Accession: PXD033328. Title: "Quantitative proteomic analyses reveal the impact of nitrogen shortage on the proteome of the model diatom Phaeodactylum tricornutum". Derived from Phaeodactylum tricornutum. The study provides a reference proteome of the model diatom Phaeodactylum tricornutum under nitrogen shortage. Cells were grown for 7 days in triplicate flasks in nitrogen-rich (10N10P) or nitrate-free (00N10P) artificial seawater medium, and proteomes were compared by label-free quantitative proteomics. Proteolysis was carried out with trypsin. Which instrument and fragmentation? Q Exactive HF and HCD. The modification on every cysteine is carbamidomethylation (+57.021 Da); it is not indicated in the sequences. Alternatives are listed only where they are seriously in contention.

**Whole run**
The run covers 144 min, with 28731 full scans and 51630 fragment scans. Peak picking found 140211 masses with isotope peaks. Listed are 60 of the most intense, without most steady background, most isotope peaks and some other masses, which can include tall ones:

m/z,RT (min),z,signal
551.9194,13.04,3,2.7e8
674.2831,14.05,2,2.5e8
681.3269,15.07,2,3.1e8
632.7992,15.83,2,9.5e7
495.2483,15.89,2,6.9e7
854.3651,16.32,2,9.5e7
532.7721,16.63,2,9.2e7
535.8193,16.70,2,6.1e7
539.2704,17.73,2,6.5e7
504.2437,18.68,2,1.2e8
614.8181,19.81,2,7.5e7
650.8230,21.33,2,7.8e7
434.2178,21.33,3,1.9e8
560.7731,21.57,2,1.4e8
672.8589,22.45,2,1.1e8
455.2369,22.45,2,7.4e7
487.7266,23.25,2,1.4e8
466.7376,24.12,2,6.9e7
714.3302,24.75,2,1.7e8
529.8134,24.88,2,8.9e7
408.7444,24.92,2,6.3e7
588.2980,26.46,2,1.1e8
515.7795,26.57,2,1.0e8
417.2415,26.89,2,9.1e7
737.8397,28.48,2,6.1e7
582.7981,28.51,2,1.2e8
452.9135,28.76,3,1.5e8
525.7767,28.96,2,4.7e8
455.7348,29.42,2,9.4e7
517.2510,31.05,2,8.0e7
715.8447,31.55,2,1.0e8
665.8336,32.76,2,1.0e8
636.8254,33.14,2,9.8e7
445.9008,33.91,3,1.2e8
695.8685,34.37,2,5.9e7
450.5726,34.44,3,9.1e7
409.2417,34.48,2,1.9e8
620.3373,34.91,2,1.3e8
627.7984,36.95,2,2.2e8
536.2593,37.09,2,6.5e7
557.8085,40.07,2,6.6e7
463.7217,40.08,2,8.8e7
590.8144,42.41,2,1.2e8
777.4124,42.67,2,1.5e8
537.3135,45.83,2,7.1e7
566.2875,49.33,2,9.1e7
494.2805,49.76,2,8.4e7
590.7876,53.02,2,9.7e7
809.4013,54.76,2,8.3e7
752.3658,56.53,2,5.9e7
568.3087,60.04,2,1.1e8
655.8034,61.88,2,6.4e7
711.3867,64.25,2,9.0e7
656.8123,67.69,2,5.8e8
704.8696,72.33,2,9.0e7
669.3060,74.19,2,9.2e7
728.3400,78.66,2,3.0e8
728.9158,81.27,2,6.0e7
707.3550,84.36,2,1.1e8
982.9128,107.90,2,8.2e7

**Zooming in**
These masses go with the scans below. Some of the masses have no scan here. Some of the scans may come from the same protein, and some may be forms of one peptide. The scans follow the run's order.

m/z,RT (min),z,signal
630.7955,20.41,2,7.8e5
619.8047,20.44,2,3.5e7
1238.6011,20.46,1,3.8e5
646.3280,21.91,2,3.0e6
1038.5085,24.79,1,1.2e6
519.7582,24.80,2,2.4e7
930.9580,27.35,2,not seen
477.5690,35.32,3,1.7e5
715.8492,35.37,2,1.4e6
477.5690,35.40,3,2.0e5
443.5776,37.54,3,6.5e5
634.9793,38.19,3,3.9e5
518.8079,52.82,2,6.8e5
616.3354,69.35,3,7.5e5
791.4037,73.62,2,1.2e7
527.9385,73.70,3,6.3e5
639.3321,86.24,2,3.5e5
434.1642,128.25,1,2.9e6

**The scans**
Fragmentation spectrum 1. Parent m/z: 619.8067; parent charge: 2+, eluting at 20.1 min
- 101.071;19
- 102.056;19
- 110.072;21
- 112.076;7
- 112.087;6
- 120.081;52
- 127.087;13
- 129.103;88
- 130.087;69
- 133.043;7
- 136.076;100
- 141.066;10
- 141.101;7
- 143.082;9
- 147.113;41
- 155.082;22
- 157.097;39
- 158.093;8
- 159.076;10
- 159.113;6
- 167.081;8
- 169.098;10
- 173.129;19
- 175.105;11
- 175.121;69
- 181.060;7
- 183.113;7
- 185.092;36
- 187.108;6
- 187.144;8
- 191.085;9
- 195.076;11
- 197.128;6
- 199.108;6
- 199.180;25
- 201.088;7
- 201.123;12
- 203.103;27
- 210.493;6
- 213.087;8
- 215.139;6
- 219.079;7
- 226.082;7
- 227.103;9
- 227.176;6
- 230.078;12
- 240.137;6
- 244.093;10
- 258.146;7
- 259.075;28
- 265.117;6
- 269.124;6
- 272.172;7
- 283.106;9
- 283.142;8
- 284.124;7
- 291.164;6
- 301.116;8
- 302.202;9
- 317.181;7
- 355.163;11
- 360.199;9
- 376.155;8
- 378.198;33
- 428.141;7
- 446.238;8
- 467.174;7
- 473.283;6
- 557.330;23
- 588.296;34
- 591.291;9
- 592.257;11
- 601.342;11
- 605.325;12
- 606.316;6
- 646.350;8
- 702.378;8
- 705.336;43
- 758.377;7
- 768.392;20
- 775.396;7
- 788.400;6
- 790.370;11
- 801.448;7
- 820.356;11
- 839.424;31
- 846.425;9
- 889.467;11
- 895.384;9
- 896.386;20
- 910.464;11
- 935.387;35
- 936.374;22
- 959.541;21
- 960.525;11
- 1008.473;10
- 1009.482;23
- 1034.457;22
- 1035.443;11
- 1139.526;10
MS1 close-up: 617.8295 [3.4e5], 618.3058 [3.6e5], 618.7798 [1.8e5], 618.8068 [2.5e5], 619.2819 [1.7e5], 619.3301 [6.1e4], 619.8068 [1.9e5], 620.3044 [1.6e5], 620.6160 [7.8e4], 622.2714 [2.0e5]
Peak assignments: Imm-Y at 136.076, a2 at 129.103, y1-NH3 at 130.087, y1 at 147.113, b2 at 157.097, y6-NH3 at 588.296, y4 at 378.198, y8 at 839.424, y7 at 768.392, internal GGD at 230.078, y6 at 605.325, y9 at 910.464, internal GDA at 244.093, y12 at 1139.526, internal GGDA at 301.116, internal LSG at 258.146, y3 at 291.164
Hits:
* VGGDAAYNLSGSK (prob. 0.99)
From: Uncharacterized protein (PHATRDRAFT_50236, B7GDE6)

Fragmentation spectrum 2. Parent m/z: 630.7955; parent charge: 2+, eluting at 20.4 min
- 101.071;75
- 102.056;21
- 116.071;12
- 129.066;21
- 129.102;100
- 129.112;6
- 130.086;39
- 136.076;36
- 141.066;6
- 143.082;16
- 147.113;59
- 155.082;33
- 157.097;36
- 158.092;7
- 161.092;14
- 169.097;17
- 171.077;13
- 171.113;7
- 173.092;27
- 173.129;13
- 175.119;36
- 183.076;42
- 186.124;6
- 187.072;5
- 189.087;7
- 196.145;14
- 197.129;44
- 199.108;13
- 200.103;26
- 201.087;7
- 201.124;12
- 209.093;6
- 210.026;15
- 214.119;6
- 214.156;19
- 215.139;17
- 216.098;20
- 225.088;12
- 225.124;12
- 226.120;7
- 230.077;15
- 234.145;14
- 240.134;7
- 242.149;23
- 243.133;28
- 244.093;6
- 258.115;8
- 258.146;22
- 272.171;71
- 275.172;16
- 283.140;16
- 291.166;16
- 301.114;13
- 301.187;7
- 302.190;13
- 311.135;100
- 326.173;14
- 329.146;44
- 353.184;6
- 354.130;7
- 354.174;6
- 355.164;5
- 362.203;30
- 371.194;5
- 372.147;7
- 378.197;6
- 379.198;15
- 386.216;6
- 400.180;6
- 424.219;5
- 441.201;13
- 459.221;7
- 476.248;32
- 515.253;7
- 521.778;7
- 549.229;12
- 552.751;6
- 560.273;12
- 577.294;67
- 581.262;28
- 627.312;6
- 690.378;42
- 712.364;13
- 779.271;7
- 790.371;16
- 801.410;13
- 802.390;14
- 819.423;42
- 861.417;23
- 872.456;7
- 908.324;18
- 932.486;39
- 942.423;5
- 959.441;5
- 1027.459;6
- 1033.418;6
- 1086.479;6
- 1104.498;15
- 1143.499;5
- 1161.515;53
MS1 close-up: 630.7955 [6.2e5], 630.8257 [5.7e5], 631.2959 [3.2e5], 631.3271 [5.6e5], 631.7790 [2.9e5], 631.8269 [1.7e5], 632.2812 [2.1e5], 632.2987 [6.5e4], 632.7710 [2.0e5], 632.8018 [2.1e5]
Peak assignments: -
Hits: no reliable match

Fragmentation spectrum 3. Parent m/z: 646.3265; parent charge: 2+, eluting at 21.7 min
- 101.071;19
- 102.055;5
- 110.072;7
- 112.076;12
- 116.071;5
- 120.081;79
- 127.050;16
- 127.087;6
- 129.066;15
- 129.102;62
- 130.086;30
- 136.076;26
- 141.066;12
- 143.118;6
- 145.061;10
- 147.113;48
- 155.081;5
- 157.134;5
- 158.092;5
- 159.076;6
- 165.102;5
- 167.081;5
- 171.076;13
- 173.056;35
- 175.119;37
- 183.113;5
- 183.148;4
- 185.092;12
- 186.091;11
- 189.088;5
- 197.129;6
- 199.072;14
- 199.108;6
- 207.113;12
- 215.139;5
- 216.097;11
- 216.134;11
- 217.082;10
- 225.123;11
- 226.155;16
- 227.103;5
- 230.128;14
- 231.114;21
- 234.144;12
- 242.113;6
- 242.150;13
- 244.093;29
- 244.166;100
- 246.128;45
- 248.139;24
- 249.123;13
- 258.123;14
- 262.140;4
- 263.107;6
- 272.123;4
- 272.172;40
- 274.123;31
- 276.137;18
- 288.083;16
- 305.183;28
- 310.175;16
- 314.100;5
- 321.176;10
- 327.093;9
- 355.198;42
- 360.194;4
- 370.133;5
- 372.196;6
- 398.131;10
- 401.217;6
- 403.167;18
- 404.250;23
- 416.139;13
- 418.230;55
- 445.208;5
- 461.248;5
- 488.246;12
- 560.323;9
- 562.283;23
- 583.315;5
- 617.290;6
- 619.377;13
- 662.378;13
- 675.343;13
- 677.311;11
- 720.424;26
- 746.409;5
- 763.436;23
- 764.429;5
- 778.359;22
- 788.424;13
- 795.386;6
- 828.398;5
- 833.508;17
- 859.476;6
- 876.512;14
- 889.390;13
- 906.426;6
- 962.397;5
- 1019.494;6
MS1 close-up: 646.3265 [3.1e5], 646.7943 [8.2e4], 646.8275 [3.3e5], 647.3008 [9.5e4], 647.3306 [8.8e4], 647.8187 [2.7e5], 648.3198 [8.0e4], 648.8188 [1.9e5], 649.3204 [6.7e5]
Peak assignments: y1-H2O at 129.102, y1 at 147.113, b2 at 173.056, y1-NH3 at 130.086, y3 at 305.183, y7 at 763.436, y4 at 404.250, b3 at 288.083, y8 at 876.512, y6 at 662.378, b5 at 416.139, b5-H2O at 398.131, a2 at 145.061, b4-H2O at 327.093, y8-NH3 at 859.476, y7-NH3 at 746.409
Hits:
* GDDGALTSK(+43.01)VGTK (prob. 0.90)
From: Uncharacterized protein (PHATRDRAFT_50236, B7GDE6)

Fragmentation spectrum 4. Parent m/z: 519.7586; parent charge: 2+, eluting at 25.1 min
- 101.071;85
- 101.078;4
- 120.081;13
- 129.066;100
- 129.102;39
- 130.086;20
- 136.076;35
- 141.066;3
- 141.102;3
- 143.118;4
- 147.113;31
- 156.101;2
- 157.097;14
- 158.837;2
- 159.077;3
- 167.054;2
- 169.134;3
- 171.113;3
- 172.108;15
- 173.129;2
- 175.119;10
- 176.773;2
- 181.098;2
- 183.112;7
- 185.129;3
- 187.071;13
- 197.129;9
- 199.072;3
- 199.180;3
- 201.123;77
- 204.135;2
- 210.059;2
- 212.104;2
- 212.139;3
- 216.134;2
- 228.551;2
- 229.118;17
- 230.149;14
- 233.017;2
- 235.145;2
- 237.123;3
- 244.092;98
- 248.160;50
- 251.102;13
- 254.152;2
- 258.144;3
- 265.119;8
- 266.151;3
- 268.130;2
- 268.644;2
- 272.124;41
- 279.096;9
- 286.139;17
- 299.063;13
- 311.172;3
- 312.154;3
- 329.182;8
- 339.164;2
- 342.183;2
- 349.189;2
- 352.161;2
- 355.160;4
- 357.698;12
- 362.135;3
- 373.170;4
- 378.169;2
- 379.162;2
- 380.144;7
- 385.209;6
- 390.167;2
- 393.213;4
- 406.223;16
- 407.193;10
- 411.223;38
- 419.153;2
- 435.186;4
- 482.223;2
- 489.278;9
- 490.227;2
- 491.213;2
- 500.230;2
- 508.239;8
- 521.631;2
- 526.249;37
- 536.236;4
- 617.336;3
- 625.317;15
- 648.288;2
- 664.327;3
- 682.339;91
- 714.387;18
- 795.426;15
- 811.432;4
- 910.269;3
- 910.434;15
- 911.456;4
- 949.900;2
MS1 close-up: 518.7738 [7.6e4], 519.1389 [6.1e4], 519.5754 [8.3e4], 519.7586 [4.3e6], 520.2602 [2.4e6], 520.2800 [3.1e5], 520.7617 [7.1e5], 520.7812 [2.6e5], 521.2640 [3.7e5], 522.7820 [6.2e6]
Peak assignments: b2 at 129.066, b3 at 244.092, y6 at 682.339, a2 at 101.071, internal DL-CO at 201.123, y2 at 248.160, internal GVD at 272.124, y1-H2O at 129.102, y3 at 411.223, y4 at 526.249, Imm-Y at 136.076, y1 at 147.113, y1-NH3 at 130.086, internal DLG at 286.139, internal DL at 229.118, y7 at 795.426, y5 at 625.317, y2-H2O at 230.149, internal GV at 157.097, internal DY-CO at 251.102, internal AD at 187.071, internal DY at 279.096, internal YT at 265.119, y4-H2O at 508.239, internal DYT at 380.144, internal DLGV at 385.209, internal LG-CO at 143.118, y3-H2O at 393.213, internal GVDY at 435.186, internal DYT-H2O at 362.135, y6-H2O at 664.327, internal YT-CO at 237.123, internal AD-CO at 159.077, internal LG at 171.113, b4-H2O at 339.164
Hits:
* GADLGVDYTK (prob. 0.99)
From: Uncharacterized protein (PHATRDRAFT_50236, B7GDE6)

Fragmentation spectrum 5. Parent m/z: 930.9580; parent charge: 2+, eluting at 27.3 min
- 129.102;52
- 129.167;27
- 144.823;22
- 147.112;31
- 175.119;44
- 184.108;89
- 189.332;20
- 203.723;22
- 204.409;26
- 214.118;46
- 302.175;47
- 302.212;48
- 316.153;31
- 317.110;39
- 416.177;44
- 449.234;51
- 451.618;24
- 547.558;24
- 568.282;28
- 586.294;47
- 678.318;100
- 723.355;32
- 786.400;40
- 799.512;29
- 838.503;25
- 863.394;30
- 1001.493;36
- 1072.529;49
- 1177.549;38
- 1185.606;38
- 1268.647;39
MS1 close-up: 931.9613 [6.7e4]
Peak assignments: y1-H2O at 129.102, y4 at 449.234, y10 at 1072.529, y5 at 586.294, b2 at 214.118, b4 at 416.177, y7 at 786.400, y12-CH4SO at 1268.647, internal NSD at 317.110, y11 at 1185.606, y9 at 1001.493, y1 at 147.112, y5-H2O at 568.282
Hits:
* VNSDLM(+15.99)LASQTVHTSNK (prob. 0.99)
From: Uncharacterized protein (PHATRDRAFT_50236, B7GDE6)

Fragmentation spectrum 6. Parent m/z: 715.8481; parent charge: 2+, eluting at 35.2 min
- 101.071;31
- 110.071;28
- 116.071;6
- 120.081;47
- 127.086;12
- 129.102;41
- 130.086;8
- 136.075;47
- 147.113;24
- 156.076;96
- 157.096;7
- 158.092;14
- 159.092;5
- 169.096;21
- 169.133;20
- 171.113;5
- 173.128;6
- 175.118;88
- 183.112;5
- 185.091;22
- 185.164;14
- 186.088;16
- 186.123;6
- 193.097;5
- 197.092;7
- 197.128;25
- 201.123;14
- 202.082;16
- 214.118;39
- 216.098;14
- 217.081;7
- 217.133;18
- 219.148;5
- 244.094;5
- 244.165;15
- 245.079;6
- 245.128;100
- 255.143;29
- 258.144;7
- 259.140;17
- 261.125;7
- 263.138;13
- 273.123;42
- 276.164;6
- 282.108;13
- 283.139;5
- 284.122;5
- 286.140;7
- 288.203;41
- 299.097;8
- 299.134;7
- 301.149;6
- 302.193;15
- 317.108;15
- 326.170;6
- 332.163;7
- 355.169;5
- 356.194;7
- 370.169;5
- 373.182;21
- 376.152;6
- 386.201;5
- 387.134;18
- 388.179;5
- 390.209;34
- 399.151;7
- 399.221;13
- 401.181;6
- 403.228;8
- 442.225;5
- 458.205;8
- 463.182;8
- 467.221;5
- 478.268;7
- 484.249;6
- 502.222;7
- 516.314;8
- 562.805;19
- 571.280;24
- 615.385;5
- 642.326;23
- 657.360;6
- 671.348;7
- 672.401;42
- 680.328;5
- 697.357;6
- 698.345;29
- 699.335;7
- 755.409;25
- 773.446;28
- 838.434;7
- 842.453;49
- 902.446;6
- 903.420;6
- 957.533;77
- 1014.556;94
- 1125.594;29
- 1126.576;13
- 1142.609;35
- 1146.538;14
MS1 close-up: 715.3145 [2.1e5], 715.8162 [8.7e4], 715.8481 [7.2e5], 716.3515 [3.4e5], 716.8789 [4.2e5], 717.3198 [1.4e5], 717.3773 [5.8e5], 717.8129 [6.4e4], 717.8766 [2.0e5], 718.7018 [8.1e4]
Relative to scan 5, this peptide measures about 430.22 Da lighter. The peaks in common include scan 5's b2. Moved by the same mass: that scan's y5 to 156.076 (y1 here), y9 to 571.280 (y5 here).
Peak assignments: y1 at 156.076, b2 at 214.118, Imm-Q at 101.071, y2 at 255.143, Imm-H at 110.071, y7 at 755.409, y5 at 571.280, y6 at 642.326, y3 at 356.194, b4-NH3 at 399.151, b2-NH3 at 197.092, y8-CH4SO at 838.434, y4 at 484.249, y8 at 902.446, b3 at 301.149, a2 at 186.123, y4-NH3 at 467.221, b3-NH3 at 284.122, b3-H2O at 283.139
Hits:
* VNSDLM(+15.99)LASQTVH (prob. 0.99)
From: Uncharacterized protein (PHATRDRAFT_50236, B7GDE6)

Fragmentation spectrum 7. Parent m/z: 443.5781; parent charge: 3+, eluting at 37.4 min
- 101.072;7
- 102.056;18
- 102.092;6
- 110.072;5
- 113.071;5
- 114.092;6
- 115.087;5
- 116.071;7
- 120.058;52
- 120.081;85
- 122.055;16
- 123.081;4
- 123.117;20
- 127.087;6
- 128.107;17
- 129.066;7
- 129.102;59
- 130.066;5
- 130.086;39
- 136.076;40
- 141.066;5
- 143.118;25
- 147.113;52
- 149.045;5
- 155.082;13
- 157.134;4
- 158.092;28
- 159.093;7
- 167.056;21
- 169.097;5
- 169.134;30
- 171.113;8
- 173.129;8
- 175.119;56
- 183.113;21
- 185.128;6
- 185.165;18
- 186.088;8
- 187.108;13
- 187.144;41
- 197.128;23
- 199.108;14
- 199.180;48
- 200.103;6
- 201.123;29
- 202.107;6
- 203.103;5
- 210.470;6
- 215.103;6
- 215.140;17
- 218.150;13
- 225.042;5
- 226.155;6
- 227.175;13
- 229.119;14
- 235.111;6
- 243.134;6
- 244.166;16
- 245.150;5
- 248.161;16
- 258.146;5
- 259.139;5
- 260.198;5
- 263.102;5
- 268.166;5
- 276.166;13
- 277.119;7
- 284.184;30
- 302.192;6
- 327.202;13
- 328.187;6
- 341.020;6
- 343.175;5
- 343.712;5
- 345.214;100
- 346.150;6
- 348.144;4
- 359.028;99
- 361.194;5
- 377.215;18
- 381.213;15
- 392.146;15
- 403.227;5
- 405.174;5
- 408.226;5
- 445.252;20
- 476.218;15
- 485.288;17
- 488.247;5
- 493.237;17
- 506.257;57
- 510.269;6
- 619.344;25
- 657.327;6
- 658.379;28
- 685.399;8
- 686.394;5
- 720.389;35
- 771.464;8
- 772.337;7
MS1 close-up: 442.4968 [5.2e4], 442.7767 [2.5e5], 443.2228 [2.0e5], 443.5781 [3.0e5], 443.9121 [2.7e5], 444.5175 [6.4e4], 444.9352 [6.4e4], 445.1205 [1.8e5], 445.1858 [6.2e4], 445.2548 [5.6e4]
Peak assignments: y4 at 506.257, y1 at 175.119, y6 at 720.389, a2 at 158.092, y5 at 619.344, Imm-E at 102.056, y3 at 377.215, b6-NH3 at 493.237, y2 at 276.166, b2 at 186.088, b6 at 510.269, y2-NH3 at 259.139, y4-H2O at 488.247
Hits:
* NAGPVAVTIETTR (prob. 0.99)
From: Uncharacterized protein (PHATRDRAFT_50236, B7GDE6)

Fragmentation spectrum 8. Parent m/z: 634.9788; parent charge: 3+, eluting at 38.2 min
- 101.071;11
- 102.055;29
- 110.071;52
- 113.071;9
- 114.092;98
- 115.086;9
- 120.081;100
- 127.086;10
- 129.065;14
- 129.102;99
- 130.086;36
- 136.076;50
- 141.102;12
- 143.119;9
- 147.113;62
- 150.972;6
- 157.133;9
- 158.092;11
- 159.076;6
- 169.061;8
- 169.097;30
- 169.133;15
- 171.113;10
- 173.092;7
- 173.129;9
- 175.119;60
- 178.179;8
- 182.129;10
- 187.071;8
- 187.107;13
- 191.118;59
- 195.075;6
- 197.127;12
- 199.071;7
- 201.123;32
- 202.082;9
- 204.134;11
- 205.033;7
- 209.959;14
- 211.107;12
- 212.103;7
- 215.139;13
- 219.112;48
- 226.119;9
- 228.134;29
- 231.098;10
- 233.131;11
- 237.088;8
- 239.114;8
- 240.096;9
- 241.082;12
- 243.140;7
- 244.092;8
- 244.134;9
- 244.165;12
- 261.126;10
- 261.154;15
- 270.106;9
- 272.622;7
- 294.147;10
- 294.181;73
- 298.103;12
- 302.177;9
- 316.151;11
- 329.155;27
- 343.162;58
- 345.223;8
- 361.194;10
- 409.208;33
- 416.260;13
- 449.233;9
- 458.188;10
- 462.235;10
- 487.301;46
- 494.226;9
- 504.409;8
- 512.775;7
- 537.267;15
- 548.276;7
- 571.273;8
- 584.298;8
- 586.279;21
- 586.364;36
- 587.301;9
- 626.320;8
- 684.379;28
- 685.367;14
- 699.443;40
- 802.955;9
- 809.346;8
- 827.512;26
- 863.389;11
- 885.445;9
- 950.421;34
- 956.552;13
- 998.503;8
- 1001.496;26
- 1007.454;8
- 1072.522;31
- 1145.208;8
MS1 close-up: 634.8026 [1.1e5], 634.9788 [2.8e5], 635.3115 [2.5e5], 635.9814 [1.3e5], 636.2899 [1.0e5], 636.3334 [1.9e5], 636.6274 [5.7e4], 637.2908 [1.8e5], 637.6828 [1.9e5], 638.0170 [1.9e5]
Compared with scan 5, the neutral mass is about 42.01 Da heavier. Recurring here: that scan's y1, y4, y9 and y10. Shifted by that mass: scan 5's b4 to 458.188.
Peak assignments: y1-H2O at 129.102, a1 at 114.092, y1 at 147.113, b3 at 343.162, Imm-H at 110.071, y1-NH3 at 130.086, y10 at 1072.522, a2 at 228.134, y9 at 1001.496, y2 at 261.154, y6 at 685.367, internal SDL at 316.151, Imm-Q at 101.071, b4 at 458.188, y4 at 449.233, b5 at 571.273, y11-H2O++ at 584.298
Hits:
* (+42.01)-VNSDLM(+15.99)LASQTVHTSNK (prob. 0.90)
From: Uncharacterized protein (PHATRDRAFT_50236, B7GDE6)

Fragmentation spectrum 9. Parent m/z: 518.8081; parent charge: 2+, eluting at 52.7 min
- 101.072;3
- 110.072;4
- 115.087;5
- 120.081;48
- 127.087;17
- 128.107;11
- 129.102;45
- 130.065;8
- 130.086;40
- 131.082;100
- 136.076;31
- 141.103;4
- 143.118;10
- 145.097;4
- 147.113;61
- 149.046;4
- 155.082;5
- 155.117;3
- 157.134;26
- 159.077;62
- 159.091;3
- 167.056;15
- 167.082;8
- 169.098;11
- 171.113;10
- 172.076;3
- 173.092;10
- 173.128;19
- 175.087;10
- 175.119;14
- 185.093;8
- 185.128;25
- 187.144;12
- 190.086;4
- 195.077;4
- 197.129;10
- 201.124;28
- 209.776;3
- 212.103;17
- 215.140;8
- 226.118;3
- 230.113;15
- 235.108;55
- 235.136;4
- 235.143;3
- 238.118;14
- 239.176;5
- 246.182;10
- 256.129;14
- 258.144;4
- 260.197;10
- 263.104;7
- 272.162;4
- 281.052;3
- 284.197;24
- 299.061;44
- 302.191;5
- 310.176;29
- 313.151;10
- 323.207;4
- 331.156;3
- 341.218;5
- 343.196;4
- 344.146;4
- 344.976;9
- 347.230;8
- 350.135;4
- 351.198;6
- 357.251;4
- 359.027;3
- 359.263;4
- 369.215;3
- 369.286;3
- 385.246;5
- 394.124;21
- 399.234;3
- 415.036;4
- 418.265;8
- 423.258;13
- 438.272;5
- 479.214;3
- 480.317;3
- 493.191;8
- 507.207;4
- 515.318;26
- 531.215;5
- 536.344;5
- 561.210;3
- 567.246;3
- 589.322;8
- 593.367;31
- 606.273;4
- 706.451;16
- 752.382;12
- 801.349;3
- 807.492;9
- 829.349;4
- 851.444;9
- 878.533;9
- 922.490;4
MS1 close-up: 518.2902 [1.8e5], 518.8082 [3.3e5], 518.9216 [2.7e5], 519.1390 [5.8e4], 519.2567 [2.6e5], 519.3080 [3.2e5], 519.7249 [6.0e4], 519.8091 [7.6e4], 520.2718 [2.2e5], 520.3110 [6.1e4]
Peak assignments: a2 at 131.082, b2 at 159.077, y1 at 147.113, y1-H2O at 129.102, y1-NH3 at 130.086, y5 at 593.367, Imm-Y at 136.076, y2 at 310.176, internal IGL at 284.197, b3-H2O at 212.103, y6 at 706.451, b3 at 230.113, y3 at 423.258, b4-H2O at 313.151, y7 at 807.492, y8 at 878.533, internal TIGL at 385.246, y4 at 536.344, internal TIG at 272.162, internal ATIG at 343.196, b4 at 331.156
Hits:
* SAATIGLLYK (prob. 0.99)
From: Uncharacterized protein (PHATRDRAFT_50236, B7GDE6)

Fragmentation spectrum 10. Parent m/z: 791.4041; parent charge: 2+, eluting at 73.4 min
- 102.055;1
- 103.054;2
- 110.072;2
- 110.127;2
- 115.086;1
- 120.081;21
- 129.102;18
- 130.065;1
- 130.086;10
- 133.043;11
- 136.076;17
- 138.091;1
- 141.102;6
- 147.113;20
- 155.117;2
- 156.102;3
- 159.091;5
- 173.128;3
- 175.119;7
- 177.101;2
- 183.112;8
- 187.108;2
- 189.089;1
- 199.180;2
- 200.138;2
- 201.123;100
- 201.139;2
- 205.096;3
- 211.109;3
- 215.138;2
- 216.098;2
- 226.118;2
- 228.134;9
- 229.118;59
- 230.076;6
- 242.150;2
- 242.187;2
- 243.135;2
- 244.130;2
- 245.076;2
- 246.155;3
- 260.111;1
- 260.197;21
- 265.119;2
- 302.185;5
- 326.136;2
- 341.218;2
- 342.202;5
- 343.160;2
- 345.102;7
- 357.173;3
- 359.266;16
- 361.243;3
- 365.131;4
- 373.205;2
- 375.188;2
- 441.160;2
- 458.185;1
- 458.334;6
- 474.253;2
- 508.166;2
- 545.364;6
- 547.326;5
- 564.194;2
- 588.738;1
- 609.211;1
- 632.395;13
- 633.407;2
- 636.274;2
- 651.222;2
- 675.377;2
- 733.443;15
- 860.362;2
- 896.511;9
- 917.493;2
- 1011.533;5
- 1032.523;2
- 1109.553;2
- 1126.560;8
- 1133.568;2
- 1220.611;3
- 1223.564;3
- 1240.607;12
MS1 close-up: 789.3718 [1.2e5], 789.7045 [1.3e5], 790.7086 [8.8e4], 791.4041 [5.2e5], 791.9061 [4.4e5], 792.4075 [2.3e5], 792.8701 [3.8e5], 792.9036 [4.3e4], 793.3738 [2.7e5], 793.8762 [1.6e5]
Peak assignments: a2 at 201.123, b2 at 229.118, y2 at 260.197, y1 at 147.113, y1-H2O at 129.102, Imm-Y at 136.076, y3 at 359.266, y7 at 733.443, y6 at 632.395, y11 at 1240.607, y1-NH3 at 130.086, y8 at 896.511, internal LN at 228.134, y10 at 1126.560, internal NDD at 345.102, y5 at 545.364, internal ND at 230.076, y4 at 458.334, y9 at 1011.533, b3 at 342.202, b2-H2O at 211.109, internal LND at 343.160, internal NDDY at 508.166, y2-H2O at 242.187, internal LLN at 341.218, internal LN-CO at 200.138, internal SSVV at 373.205, internal TSSV at 375.188, internal YT at 265.119, internal SV at 187.108, internal LNDD at 458.185
Hits:
* DLLNDDYTSSVVLK (prob. 0.99)
From: Uncharacterized protein (PHATRDRAFT_50236, B7GDE6)

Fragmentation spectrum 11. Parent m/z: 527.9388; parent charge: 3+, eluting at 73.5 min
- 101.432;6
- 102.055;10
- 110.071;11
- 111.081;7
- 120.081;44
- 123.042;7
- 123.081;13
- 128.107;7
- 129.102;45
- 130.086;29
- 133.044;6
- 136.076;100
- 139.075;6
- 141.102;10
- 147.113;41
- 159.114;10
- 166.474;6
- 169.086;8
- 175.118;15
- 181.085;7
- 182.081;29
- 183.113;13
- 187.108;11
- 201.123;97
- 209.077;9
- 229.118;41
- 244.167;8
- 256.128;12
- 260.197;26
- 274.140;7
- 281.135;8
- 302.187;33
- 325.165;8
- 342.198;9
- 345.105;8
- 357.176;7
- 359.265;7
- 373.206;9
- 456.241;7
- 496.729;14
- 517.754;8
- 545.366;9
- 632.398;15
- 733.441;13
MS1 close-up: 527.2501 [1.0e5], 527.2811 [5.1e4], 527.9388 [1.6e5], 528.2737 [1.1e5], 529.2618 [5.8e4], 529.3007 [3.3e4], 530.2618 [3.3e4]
The same neutral mass as scan 10, in a different charge state and at about the same time. Recurring here: scan 10's b2, b3, y1, y2, y3, y5, y6 and y7.
Peak assignments: Imm-Y at 136.076, a2 at 201.123, y1-H2O at 129.102, b2 at 229.118, y1 at 147.113, y1-NH3 at 130.086, y2 at 260.197, y6 at 632.398, y7 at 733.441, internal SSV-H2O at 256.128, internal SV at 187.108, internal SV-CO at 159.114, y5 at 545.366, internal SSVV at 373.206, b3 at 342.198, internal NDD at 345.105, internal SSV at 274.140, y3 at 359.265, b4 at 456.241
Hits:
* DLLNDDYTSSVVLK (prob. 0.99)
From: Uncharacterized protein (PHATRDRAFT_50236, B7GDE6)

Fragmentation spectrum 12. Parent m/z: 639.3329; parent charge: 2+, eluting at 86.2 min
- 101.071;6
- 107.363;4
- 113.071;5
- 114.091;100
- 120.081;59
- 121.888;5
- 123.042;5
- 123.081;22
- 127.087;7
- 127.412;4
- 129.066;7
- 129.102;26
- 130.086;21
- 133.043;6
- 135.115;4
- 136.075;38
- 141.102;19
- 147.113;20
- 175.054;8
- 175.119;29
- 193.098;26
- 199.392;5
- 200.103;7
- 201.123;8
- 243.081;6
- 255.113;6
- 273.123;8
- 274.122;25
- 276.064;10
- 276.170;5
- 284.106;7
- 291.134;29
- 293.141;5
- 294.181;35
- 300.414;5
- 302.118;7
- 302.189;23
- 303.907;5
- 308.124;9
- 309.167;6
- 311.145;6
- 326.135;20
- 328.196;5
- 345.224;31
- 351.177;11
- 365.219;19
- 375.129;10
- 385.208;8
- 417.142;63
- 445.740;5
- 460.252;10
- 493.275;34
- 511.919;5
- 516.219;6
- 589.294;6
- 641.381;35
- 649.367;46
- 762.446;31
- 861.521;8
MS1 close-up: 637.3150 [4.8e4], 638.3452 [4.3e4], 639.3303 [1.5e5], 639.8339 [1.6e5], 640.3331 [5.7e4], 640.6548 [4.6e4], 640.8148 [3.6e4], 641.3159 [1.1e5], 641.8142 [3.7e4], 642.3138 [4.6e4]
Peak assignments: a1 at 114.091, b3 at 417.142, Imm-F at 120.081, y7 at 649.367, y2 at 294.181, y5 at 493.275, y8 at 762.446, y1-H2O at 129.102, a2 at 274.122, y1-NH3 at 130.086, y1 at 147.113, y3 at 365.219, internal CD at 276.064, y9 at 861.521, internal DVLG at 385.208, b2-H2O at 284.106, b2 at 302.118, internal GA at 129.066, internal GAA at 200.103, b4 at 516.219, internal GA-CO at 101.071, Imm-C(cam) at 133.043, y2-H2O at 276.170
Hits:
* (+42.01)-VCDVLGVGAAFK (prob. 0.90)
From: Uncharacterized protein (PHATRDRAFT_50236, B7GDE6)

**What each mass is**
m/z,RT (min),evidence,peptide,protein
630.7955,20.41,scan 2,not assigned,-
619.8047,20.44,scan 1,VGGDAAYNLSGSK,Uncharacterized protein (B7GDE6)
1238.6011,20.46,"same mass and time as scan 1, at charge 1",VGGDAAYNLSGSK,Uncharacterized protein (B7GDE6)
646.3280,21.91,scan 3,GDDGALTSK(+43.01)VGTK,Uncharacterized protein (B7GDE6)
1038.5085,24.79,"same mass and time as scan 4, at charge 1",GADLGVDYTK,Uncharacterized protein (B7GDE6)
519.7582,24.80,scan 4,GADLGVDYTK,Uncharacterized protein (B7GDE6)
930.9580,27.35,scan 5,VNSDLM(+15.99)LASQTVHTSNK,Uncharacterized protein (B7GDE6)
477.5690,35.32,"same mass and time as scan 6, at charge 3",VNSDLM(+15.99)LASQTVH,Uncharacterized protein (B7GDE6)
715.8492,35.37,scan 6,VNSDLM(+15.99)LASQTVH,Uncharacterized protein (B7GDE6)
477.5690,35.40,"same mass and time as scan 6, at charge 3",VNSDLM(+15.99)LASQTVH,Uncharacterized protein (B7GDE6)
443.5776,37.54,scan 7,NAGPVAVTIETTR,Uncharacterized protein (B7GDE6)
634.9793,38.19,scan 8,(+42.01)-VNSDLM(+15.99)LASQTVHTSNK,Uncharacterized protein (B7GDE6)
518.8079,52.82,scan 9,SAATIGLLYK,Uncharacterized protein (B7GDE6)
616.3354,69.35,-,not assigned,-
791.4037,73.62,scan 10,DLLNDDYTSSVVLK,Uncharacterized protein (B7GDE6)
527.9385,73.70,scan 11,DLLNDDYTSSVVLK,Uncharacterized protein (B7GDE6)
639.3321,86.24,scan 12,(+42.01)-VCDVLGVGAAFK,Uncharacterized protein (B7GDE6)
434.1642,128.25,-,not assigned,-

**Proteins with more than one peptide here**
- Scans 1, 3, 4, 5, 6, 7, 8, 9, 10, 11 and 12: 9 peptides of Uncharacterized protein (PHATRDRAFT_50236, B7GDE6). These scans cover residues 14-27, 31-56, 96-105, 136-148 and 174-212 of its 264 residues.